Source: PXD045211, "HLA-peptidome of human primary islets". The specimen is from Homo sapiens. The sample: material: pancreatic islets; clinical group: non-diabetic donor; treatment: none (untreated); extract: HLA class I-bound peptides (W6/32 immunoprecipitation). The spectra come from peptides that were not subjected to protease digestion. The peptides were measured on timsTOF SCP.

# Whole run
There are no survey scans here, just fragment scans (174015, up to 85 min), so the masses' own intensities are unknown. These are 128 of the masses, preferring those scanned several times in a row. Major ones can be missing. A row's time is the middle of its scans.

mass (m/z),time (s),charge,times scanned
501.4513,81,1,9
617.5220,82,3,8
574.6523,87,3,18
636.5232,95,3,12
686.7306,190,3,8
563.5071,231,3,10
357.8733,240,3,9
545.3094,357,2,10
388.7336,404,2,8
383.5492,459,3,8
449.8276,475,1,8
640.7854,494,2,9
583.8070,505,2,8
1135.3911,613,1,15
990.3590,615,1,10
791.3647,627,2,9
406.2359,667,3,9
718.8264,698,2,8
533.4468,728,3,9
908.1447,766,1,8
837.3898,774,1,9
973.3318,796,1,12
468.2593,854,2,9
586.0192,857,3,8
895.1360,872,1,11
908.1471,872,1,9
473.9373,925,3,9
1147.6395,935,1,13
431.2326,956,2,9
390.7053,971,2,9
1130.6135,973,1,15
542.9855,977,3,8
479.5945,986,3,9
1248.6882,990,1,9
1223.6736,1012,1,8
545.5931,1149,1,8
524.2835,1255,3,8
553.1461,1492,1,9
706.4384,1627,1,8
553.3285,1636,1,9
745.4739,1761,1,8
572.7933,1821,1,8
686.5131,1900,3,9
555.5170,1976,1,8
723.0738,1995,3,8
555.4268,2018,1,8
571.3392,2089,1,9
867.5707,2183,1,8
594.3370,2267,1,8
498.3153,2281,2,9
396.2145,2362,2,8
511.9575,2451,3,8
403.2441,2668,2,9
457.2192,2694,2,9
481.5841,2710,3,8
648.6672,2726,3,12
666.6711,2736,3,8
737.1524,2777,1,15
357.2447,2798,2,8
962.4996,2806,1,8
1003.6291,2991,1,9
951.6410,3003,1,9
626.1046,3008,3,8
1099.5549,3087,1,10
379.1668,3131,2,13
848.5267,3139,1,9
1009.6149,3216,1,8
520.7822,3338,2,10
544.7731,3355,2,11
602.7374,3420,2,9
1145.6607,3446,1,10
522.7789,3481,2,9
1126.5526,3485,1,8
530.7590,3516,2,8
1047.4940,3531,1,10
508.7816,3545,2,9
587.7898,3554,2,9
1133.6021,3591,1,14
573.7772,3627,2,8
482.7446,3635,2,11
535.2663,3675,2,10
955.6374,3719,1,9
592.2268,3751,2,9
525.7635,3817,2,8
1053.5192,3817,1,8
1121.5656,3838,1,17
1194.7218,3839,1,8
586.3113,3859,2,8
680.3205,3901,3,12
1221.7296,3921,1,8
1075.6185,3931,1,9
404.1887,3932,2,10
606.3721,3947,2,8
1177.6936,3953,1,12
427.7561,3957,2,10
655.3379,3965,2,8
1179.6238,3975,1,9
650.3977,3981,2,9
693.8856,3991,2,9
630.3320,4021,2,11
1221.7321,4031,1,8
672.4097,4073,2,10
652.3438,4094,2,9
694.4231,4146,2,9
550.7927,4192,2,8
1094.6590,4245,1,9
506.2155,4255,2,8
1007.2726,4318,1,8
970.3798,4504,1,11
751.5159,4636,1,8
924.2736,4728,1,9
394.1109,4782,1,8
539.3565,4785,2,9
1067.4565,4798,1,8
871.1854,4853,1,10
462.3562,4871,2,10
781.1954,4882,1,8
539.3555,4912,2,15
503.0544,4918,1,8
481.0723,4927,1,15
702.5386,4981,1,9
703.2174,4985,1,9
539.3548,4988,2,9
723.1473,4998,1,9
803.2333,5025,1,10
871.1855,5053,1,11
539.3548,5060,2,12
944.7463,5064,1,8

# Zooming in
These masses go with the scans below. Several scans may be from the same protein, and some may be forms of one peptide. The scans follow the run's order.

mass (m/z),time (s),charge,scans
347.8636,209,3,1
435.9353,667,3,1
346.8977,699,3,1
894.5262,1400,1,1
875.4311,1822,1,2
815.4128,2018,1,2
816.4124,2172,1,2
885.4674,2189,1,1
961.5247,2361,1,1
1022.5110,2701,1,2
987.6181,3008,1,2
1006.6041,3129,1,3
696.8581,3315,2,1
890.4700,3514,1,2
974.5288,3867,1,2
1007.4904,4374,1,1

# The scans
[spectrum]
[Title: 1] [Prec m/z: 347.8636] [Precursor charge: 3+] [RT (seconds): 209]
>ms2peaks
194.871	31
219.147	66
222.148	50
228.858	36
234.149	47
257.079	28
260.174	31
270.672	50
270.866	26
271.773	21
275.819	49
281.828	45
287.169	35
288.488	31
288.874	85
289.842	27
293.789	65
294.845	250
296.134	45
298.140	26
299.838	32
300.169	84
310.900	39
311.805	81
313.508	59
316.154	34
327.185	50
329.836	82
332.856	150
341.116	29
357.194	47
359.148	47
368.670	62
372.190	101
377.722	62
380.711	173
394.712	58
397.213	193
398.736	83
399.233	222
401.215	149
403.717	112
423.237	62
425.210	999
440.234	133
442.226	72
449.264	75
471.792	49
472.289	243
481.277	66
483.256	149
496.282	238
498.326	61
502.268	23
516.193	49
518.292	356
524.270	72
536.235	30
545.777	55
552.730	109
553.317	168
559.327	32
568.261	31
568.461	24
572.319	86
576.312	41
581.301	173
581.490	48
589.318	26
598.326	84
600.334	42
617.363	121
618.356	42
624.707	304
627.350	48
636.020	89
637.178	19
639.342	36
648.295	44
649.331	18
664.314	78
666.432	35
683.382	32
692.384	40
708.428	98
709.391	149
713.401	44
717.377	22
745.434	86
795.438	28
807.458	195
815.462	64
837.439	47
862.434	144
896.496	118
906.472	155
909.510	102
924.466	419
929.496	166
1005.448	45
First choice: RMHVGKNTV - 0.98
Fragment matches: {"y6-H2O++": 300.169, "y3-NH3+": 316.154, "y7++": 377.722, "a3+": 397.213, "int VGKN": 399.233, "int GKNT": 401.215, "b7-NH3++": 403.717, "b3+": 425.210, "a4+": 496.282, "y5+": 518.292, "b4+": 524.270, "b5+": 581.301, "y6-NH3+": 600.334, "y6+": 617.363, "y6+ isotope": 618.356, "b6-NH3+": 692.384, "b6+": 709.391, "a8+": 896.496, "b8-H2O+": 906.472, "b8+": 924.466}

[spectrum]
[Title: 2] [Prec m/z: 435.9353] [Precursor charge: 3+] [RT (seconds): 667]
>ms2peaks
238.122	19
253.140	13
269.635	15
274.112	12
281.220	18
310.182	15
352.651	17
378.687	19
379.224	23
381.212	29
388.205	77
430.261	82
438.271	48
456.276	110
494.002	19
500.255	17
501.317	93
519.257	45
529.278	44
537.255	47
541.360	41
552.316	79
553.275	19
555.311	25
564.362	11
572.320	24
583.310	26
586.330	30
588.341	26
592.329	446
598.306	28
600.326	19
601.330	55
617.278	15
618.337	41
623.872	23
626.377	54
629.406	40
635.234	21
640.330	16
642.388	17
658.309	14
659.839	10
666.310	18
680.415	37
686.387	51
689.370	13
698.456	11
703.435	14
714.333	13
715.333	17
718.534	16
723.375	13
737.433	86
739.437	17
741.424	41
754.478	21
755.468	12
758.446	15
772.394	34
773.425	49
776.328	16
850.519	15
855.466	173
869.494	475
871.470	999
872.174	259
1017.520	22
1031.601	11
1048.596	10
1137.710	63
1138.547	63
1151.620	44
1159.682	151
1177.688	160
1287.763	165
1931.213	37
First choice: RLWLGKNYKK - 0.90
Fragment matches: {"precursor-NH3+++": 430.261, "y3+": 438.271, "b3+": 456.276, "y4+": 552.316, "b5+": 626.377, "y5+": 680.415, "y6+": 737.433, "b6+": 754.478, "y7+": 850.519, "b8+": 1031.601, "b9+": 1159.682}

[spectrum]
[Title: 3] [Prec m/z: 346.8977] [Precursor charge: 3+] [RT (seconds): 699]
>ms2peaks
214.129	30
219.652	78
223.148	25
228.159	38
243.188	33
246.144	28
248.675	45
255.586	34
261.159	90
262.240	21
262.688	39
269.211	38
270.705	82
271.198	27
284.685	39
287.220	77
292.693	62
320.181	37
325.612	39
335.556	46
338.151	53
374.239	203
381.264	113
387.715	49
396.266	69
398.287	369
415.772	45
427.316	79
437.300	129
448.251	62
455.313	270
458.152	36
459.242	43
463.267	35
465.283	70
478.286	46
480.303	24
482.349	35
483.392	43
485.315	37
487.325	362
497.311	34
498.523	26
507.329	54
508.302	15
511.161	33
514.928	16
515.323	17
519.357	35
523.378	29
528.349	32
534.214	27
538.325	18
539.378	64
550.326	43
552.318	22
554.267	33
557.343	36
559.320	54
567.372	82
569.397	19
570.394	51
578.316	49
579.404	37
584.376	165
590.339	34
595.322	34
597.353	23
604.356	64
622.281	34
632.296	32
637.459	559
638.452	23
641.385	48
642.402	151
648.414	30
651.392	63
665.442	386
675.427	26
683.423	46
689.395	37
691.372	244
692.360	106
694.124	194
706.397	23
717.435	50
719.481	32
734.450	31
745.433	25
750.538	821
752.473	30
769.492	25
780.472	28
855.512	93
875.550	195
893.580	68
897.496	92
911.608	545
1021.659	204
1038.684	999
First choice: RLKGPLLNK - 0.99
Fragment matches: {"b4++": 228.159, "y2+": 261.159, "y5++": 292.693, "y3+": 374.239, "b3-NH3+": 381.264, "int LKGP": 396.266, "b3+": 398.287, "a4+": 427.316, "b4-H2O+": 437.300, "b4+": 455.313, "y4+": 487.325, "y5+": 584.376, "a6+": 637.459, "a6+ isotope": 638.452, "y6+": 641.385, "b6-NH3+": 648.414, "b6+": 665.442, "y7-NH3+": 752.473, "y7+": 769.492, "b8-NH3+": 875.550, "precursor+": 1038.684}

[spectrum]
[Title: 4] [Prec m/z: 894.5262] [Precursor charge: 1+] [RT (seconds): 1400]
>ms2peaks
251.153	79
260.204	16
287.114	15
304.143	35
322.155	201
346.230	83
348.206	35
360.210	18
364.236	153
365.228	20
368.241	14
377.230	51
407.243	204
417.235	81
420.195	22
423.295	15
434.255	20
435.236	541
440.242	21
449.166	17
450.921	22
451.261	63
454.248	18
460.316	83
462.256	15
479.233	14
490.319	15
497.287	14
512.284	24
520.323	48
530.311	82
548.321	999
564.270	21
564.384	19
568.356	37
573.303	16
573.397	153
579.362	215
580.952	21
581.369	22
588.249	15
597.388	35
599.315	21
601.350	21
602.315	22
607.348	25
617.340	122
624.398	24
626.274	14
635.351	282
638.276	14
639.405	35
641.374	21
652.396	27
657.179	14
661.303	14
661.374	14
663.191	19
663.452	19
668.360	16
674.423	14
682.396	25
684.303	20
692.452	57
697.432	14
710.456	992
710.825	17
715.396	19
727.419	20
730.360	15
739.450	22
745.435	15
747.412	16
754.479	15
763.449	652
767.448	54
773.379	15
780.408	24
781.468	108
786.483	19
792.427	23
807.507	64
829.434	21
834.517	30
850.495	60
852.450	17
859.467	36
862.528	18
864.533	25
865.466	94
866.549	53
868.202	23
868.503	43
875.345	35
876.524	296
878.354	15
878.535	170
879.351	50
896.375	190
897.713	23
First choice: SPHLISKL - 0.90
Fragment matches: {"int HL": 251.153, "b3+": 322.155, "int PHL": 348.206, "int HLI": 364.236, "a4+": 407.243, "b4+": 435.236, "int HLIS": 451.261, "y4+": 460.316, "a5+": 520.323, "b5-H2O+": 530.311, "b5+": 548.321, "y5+": 573.397, "b6-H2O+": 617.340, "b6+": 635.351, "y6-H2O+": 692.452, "y6+": 710.456, "b7-H2O+": 745.435, "b7+": 763.449, "y7+": 807.507, "precursor-H2O+": 876.524}

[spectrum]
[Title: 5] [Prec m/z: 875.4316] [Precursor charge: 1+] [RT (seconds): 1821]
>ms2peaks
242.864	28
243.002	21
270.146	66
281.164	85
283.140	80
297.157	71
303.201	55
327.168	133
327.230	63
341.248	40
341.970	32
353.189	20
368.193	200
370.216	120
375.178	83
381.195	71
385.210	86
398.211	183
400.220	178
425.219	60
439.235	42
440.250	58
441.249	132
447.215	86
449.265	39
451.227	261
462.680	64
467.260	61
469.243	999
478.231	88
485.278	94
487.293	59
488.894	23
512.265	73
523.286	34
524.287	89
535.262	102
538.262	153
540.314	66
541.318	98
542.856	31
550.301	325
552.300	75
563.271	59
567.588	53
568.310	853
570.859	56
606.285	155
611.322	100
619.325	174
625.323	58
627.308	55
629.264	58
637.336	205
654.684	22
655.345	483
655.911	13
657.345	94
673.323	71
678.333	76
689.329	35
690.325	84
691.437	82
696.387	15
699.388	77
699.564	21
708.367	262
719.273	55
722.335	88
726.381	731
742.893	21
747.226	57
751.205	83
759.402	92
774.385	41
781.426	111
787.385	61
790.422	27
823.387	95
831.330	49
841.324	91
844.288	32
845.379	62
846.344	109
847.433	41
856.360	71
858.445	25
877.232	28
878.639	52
First choice: TPAGAAVSAM - 0.99
Fragment matches: {"b3+": 270.146, "int PAGA": 297.157, "b4+": 327.168, "int PAGAA": 368.193, "a6+": 441.249, "b6-H2O+": 451.227, "int PAGAAV": 467.260, "b6+": 469.243, "y5+": 478.231, "a7+": 540.314, "b7-H2O+": 550.301, "b7+": 568.310, "b8-H2O+": 637.336, "b8+": 655.345, "b9-H2O+": 708.367, "b9+": 726.381, "y9+": 774.385}

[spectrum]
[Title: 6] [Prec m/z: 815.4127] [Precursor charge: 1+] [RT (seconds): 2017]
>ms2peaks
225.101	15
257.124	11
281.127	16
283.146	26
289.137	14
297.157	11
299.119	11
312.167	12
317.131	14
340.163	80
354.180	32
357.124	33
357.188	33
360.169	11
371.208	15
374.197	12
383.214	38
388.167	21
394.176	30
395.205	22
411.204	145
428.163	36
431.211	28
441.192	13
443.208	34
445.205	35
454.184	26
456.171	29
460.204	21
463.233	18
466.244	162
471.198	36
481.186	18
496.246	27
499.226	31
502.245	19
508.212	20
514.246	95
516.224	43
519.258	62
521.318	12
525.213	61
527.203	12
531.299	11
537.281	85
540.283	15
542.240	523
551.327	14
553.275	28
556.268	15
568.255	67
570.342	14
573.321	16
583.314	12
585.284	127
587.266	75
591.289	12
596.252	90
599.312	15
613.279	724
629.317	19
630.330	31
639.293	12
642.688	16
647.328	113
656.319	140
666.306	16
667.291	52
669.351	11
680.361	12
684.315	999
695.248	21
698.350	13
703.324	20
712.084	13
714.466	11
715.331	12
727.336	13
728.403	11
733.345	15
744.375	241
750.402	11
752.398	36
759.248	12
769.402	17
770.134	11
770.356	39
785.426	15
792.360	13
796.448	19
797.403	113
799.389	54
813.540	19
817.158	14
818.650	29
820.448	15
First choice: APQGGMAAL - 0.99
Fragment matches: {"int PQG": 283.146, "b3+": 297.157, "int GGMA": 317.131, "int PQGG": 340.163, "b4+": 354.180, "b5-NH3+": 394.176, "b5+": 411.204, "int PQGGM": 471.198, "a6+": 514.246, "y6+": 519.258, "b6-NH3+": 525.213, "b6+": 542.240, "a7+": 585.284, "b7-NH3+": 596.252, "b7+": 613.279, "y7+": 647.328, "a8+": 656.319, "b8-H2O+": 666.306, "b8-NH3+": 667.291, "b8+": 684.315, "y8-NH3+": 727.336, "y8+": 744.375, "precursor-H2O+": 797.403}

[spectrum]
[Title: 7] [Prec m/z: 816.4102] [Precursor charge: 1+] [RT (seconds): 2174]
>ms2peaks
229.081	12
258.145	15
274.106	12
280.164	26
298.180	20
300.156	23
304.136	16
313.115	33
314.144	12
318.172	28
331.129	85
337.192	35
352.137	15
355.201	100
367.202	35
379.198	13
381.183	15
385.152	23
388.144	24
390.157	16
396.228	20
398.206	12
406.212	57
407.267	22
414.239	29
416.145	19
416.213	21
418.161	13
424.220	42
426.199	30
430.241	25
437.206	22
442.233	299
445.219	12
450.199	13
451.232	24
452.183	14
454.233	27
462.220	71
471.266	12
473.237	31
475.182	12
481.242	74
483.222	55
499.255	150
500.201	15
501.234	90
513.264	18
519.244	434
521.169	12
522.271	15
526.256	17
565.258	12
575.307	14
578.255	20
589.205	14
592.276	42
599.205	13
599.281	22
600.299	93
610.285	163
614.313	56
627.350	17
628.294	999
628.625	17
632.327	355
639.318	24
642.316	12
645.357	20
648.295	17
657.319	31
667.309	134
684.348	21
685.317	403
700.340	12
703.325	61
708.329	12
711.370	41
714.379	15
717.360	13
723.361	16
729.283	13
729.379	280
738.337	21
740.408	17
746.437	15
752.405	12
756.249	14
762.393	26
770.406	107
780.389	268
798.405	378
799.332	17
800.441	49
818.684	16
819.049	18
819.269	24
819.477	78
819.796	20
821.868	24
First choice: SPLGSGEGL - 0.99
Fragment matches: {"int LGS": 258.145, "int SGE": 274.106, "b3+": 298.180, "y3-H2O+": 300.156, "y3+": 318.172, "int GSGE": 331.129, "b4-H2O+": 337.192, "b4+": 355.201, "a5+": 414.239, "b5-H2O+": 424.220, "b5+": 442.233, "y5+": 462.220, "a6+": 471.266, "b6-H2O+": 481.242, "b6+": 499.255, "y6-H2O+": 501.234, "y6+": 519.244, "a7+": 600.299, "b7-H2O+": 610.285, "y7-H2O+": 614.313, "b7+": 628.294, "y7+": 632.327, "a8+": 657.319, "b8-H2O+": 667.309, "b8+": 685.317, "y8-H2O+": 711.370, "y8+": 729.379, "precursor-H2O+": 798.405}

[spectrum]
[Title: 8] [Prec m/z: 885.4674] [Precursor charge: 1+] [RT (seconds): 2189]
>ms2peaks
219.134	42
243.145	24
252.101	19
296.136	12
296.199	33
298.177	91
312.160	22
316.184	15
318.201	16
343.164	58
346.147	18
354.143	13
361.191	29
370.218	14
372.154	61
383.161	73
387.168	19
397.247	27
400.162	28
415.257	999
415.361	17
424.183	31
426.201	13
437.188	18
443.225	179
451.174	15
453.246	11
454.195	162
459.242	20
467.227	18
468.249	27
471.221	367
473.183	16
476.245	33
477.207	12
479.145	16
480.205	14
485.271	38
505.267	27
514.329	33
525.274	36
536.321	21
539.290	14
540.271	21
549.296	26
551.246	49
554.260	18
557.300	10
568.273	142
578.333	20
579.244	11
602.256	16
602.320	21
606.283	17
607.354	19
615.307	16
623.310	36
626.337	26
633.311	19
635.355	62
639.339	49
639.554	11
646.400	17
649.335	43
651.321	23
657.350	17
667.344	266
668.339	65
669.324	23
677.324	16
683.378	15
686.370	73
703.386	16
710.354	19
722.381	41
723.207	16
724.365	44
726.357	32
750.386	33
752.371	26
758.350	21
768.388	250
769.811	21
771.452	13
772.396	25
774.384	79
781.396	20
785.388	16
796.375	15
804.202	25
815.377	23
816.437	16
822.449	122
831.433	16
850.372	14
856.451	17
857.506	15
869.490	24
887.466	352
First choice: AQGDVPVTV - 0.95
Fragment matches: {"y2+": 219.134, "int VPV": 296.199, "int PVT": 298.177, "int DVP": 312.160, "y3+": 318.201, "b4-H2O+": 354.143, "b4+": 372.154, "y4-H2O+": 397.247, "y4+": 415.257, "a5+": 443.225, "b5-NH3+": 454.195, "b5+": 471.221, "y5+": 514.329, "a6+": 540.271, "b6-NH3+": 551.246, "b6+": 568.273, "a7+": 639.339, "b7-H2O+": 649.335, "b7+": 667.344, "b7+ isotope": 668.339, "y7+": 686.370, "b8-H2O+": 750.386, "b8+": 768.388}

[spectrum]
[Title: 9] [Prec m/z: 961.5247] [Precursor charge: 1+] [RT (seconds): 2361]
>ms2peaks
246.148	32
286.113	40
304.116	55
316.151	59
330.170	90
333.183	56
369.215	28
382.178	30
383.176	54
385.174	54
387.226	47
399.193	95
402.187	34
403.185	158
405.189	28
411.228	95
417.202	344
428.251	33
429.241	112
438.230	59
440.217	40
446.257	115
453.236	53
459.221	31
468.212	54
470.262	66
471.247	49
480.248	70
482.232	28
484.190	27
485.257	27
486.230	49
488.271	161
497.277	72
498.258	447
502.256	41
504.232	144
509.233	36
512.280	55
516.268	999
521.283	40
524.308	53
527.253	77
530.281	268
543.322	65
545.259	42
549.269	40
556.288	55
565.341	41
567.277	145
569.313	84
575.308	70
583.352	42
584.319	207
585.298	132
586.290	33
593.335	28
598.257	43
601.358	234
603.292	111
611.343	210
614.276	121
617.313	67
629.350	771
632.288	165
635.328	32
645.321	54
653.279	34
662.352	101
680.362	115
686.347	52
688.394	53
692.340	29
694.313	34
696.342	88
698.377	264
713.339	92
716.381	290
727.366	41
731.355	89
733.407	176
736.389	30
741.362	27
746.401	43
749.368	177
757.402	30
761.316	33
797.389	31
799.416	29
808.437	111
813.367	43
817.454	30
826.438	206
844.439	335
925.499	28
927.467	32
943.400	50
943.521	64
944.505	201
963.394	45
First choice: VLSSEISQV - 0.99
Fragment matches: {"y2+": 246.148, "int SSE": 304.116, "int SEI": 330.170, "y3+": 333.183, "b4-H2O+": 369.215, "b4+": 387.226, "int LSSE": 417.202, "y4-H2O+": 428.251, "y4-NH3+": 429.241, "y4+": 446.257, "a5+": 488.271, "b5-H2O+": 498.258, "b5+": 516.268, "y5+": 575.308, "a6+": 601.358, "b6-H2O+": 611.343, "b6+": 629.350, "y6-NH3+": 645.321, "y6+": 662.352, "a7+": 688.394, "b7-H2O+": 698.377, "b7+": 716.381, "y7-H2O+": 731.355, "y7+": 749.368, "b8-H2O+": 826.438, "b8+": 844.439, "precursor-H2O+": 943.521, "precursor-NH3+": 944.505}

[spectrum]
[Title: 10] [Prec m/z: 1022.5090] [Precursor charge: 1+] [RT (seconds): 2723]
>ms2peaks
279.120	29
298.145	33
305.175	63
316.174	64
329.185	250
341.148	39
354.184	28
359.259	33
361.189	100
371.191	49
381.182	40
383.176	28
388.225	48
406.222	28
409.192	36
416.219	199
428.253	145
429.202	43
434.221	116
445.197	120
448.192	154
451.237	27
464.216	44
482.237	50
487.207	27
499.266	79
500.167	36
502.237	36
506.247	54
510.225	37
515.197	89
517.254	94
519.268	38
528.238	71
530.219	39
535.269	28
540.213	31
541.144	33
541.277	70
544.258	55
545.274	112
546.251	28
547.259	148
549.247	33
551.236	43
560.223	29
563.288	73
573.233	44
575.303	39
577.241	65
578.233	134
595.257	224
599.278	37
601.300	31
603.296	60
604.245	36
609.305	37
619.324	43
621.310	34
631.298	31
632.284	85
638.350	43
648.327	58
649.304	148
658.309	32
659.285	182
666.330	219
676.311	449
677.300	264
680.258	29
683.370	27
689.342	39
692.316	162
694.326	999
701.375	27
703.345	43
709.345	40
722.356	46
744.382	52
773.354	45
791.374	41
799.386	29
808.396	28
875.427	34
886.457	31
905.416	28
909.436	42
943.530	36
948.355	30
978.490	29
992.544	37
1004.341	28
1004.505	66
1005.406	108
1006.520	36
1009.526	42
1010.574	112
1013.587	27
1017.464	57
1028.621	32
First choice: FMTTNVPNV - 0.99
Fragment matches: {"b2+": 279.120, "y3+": 329.185, "int TTNV": 416.219, "y4+": 428.253, "int MTTN": 448.192, "b5-H2O+": 577.241, "b5-NH3+": 578.233, "b5+": 595.257, "a6+": 666.330, "b6-H2O+": 676.311, "b6-NH3+": 677.300, "b6+": 694.326, "y7+": 744.382, "b7-H2O+": 773.354, "b7+": 791.374, "y8+": 875.427, "b8+": 905.416, "precursor-H2O+": 1004.505}

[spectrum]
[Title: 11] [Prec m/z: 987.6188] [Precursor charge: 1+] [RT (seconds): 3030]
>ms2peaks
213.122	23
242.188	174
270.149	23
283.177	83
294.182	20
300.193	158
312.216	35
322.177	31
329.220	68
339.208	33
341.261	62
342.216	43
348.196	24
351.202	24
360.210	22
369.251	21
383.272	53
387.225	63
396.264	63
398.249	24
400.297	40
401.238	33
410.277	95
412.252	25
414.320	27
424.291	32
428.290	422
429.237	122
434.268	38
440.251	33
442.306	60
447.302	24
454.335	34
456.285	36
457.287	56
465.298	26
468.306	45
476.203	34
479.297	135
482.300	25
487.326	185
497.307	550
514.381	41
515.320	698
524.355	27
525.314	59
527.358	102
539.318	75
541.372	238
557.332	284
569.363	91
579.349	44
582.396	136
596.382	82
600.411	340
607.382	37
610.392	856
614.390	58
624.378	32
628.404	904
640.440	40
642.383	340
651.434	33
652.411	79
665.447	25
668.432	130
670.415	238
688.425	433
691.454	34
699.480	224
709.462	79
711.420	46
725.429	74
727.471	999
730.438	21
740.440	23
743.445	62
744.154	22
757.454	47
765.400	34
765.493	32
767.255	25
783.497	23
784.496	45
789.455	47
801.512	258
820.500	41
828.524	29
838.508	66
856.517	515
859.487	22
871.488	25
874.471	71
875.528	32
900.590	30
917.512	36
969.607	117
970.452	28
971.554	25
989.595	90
First choice: SVLKSLVEI - 0.99
Fragment matches: {"int LK": 242.188, "b3+": 300.193, "int LKS": 329.220, "int VLK": 341.261, "y3+": 360.210, "a4+": 400.297, "b4-H2O+": 410.277, "b4+": 428.290, "int SLVE": 429.237, "int LKSL": 442.306, "a5+": 487.326, "b5-H2O+": 497.307, "b5+": 515.320, "a6+": 600.411, "b6-H2O+": 610.392, "b6+": 628.404, "y6-H2O+": 670.415, "y6+": 688.425, "a7+": 699.480, "b7-H2O+": 709.462, "b7+": 727.471, "y7-H2O+": 783.497, "y7+": 801.512, "a8+": 828.524, "b8-H2O+": 838.508, "b8+": 856.517, "y8+": 900.590, "precursor-H2O+": 969.607}

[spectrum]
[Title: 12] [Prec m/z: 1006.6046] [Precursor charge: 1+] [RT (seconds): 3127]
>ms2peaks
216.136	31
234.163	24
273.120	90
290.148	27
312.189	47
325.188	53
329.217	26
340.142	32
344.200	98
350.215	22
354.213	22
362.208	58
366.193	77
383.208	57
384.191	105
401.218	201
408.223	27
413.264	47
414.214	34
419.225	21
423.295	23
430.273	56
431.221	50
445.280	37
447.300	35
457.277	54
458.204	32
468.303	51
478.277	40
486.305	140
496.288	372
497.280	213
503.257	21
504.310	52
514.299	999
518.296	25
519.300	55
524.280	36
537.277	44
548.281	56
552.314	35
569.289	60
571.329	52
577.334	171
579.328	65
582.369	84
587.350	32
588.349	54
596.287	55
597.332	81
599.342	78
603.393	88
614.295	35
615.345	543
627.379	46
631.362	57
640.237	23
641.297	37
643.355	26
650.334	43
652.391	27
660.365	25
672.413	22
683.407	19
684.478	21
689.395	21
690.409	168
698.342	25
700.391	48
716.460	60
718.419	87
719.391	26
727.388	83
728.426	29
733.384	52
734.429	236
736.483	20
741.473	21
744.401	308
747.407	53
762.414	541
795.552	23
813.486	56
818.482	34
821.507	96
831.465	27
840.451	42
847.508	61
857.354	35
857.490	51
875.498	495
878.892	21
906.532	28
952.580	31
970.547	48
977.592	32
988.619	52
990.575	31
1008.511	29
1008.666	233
First choice: GQSKITFLL - 0.99
Fragment matches: {"int SK": 216.136, "b3+": 273.120, "int SKI": 329.217, "int ITF-H2O": 344.200, "int ITF": 362.208, "b4-H2O+": 383.208, "b4-NH3+": 384.191, "b4+": 401.218, "int QSKI": 457.277, "a5+": 486.305, "b5-H2O+": 496.288, "b5+": 514.299, "a6+": 587.350, "b6-H2O+": 597.332, "b6+": 615.345, "a7+": 734.429, "b7-H2O+": 744.401, "b7+": 762.414, "y7+": 821.507, "a8+": 847.508, "b8-H2O+": 857.490, "b8+": 875.498}

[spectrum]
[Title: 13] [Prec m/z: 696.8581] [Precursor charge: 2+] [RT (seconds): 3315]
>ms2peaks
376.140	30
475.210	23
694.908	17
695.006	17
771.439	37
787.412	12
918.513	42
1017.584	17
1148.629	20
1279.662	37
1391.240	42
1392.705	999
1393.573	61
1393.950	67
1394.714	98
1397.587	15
First choice: [Acetyl]-AMMVFPREEKL - 0.90
Fragment matches: {"b3+": 376.140, "b4+": 475.210, "y6+": 771.439, "y7+": 918.513, "y8+": 1017.584, "y9+": 1148.629, "y10+": 1279.662, "precursor+": 1392.705}

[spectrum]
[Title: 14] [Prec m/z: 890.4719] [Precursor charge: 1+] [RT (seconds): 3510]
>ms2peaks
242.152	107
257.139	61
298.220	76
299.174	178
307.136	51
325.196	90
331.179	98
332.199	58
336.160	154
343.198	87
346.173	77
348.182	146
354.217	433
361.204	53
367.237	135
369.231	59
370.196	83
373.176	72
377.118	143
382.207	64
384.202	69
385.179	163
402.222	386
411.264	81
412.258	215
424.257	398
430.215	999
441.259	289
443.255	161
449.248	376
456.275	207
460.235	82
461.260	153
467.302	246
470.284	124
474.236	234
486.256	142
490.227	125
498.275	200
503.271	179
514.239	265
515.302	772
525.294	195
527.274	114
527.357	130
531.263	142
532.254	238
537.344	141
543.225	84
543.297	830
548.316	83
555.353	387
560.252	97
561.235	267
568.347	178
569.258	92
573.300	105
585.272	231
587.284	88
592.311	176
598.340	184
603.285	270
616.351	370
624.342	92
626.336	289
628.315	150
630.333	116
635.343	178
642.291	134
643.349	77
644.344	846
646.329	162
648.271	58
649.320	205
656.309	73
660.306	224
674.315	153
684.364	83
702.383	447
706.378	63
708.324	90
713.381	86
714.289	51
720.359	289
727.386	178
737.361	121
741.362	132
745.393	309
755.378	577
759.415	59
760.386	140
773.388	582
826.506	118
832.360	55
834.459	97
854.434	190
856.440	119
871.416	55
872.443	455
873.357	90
First choice: GLAGMLTEV - 0.99
Fragment matches: {"b3+": 242.152, "b4+": 299.174, "y3+": 348.182, "a5+": 402.222, "b5+": 430.215, "y4-H2O+": 443.255, "y4+": 461.260, "a6+": 515.302, "b6-H2O+": 525.294, "b6+": 543.297, "y5+": 592.311, "a7+": 616.351, "b7-H2O+": 626.336, "b7+": 644.344, "y6+": 649.320, "y7+": 720.359, "a8+": 745.393, "b8-H2O+": 755.378, "b8+": 773.388, "precursor-H2O+": 872.443}

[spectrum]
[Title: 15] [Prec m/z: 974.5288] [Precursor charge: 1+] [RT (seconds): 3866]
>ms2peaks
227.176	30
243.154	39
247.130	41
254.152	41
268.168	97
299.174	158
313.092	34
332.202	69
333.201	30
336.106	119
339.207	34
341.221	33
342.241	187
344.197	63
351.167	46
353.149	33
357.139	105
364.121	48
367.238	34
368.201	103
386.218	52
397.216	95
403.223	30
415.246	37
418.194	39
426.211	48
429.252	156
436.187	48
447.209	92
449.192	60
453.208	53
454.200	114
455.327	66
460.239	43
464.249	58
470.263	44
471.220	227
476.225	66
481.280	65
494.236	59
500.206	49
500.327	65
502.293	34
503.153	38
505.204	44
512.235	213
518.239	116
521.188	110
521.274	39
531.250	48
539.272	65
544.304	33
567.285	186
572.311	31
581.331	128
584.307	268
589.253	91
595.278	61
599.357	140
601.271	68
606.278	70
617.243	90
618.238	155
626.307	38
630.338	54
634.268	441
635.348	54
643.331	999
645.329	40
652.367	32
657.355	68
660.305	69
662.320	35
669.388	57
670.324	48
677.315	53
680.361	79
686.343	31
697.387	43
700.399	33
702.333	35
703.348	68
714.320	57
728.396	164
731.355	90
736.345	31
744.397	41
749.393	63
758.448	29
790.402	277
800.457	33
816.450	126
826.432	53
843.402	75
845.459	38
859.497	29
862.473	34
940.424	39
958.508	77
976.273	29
First choice: ALFPVAEDI - 0.99
Fragment matches: {"y2+": 247.130, "int PVA": 268.168, "b3+": 332.202, "b3+ isotope": 333.201, "int FPV": 344.197, "int PVAE": 397.216, "b4+": 429.252, "y4+": 447.209, "int PVAED": 512.235, "b6+": 599.357, "y6+": 643.331, "a7+": 700.399, "b7+": 728.396, "y7+": 790.402}

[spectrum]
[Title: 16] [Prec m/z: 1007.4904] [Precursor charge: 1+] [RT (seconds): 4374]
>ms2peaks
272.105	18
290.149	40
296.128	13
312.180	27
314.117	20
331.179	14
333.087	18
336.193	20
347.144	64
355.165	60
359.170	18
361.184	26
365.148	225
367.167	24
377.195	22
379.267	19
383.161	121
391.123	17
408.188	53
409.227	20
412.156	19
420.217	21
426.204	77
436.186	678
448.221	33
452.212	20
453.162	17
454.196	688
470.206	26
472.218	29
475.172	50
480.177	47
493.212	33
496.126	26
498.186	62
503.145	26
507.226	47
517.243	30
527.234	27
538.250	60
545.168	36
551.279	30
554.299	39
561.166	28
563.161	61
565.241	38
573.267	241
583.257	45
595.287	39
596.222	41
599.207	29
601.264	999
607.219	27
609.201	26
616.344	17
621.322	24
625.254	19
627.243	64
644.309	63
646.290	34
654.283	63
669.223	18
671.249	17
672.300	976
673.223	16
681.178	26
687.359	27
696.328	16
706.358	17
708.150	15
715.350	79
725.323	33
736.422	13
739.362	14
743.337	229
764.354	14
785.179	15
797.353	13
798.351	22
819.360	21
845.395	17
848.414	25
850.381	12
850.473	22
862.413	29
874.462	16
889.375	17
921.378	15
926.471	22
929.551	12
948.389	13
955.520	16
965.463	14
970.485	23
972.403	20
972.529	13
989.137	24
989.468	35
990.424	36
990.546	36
First choice: [Gln->pyro-Glu]-QPSSAFAAFV - 0.99
Fragment matches: {"int AFA": 290.149, "b3+": 296.128, "y3+": 336.193, "a4+": 355.165, "int AFAA": 361.184, "b4+": 383.161, "a5+": 426.204, "b5-H2O+": 436.186, "b5+": 454.196, "y5+": 554.299, "a6+": 573.267, "b6-H2O+": 583.257, "b6+": 601.264, "a7+": 644.309, "b7-H2O+": 654.283, "b7+": 672.300, "a8+": 715.350, "b8-H2O+": 725.323, "b8+": 743.337, "precursor-H2O+": 989.468}

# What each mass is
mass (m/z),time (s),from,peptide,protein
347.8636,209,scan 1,RMHVGKNTV,IFT70B (or a close relative)
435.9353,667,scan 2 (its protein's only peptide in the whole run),RLWLGKNYKK,SMARCC2 (rests on one peptide)
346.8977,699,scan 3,RLKGPLLNK,C3
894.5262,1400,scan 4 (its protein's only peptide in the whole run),SPHLISKL,DHX32 (rests on one peptide)
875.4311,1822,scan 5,TPAGAAVSAM,ADD1
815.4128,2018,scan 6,APQGGMAAL,ADD1
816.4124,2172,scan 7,SPLGSGEGL,RAVER1
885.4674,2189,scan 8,AQGDVPVTV,C3
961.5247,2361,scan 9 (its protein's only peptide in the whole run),VLSSEISQV,ACOT11 (rests on one peptide)
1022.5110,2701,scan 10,FMTTNVPNV,ADD1
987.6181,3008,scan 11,SVLKSLVEI,IPO5
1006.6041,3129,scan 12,GQSKITFLL,IPO5
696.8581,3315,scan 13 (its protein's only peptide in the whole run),[Acetyl]-AMMVFPREEKL,KLC2 (rests on one peptide)
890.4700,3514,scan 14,GLAGMLTEV,IFT70B
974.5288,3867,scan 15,ALFPVAEDI,ASCC2
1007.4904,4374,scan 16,[Gln->pyro-Glu]-QPSSAFAAFV,C3

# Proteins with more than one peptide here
- Scans 1 and 14: 2 peptides of Intraflagellar transport protein 70B (IFT70B, Q8N4P2). These scans cover residues 381-389 and 638-646 of its 665 residues. 1 of the peptides could also come from a close relative.
- Scans 3, 8 and 16: 3 peptides of Complement C3 (C3, P01024). These scans cover residues 49-57, 1061-1070 and 1201-1209 of its 1663 residues.
- Scans 5, 6 and 10: 3 peptides of Alpha-adducin (ADD1, P35611). These scans cover residues 97-105, 109-117 and 242-251 of its 737 residues.
- Scans 11 and 12: 2 peptides of Importin-5 (IPO5, O00410). These scans cover residues 38-46 and 235-243 of its 1097 residues.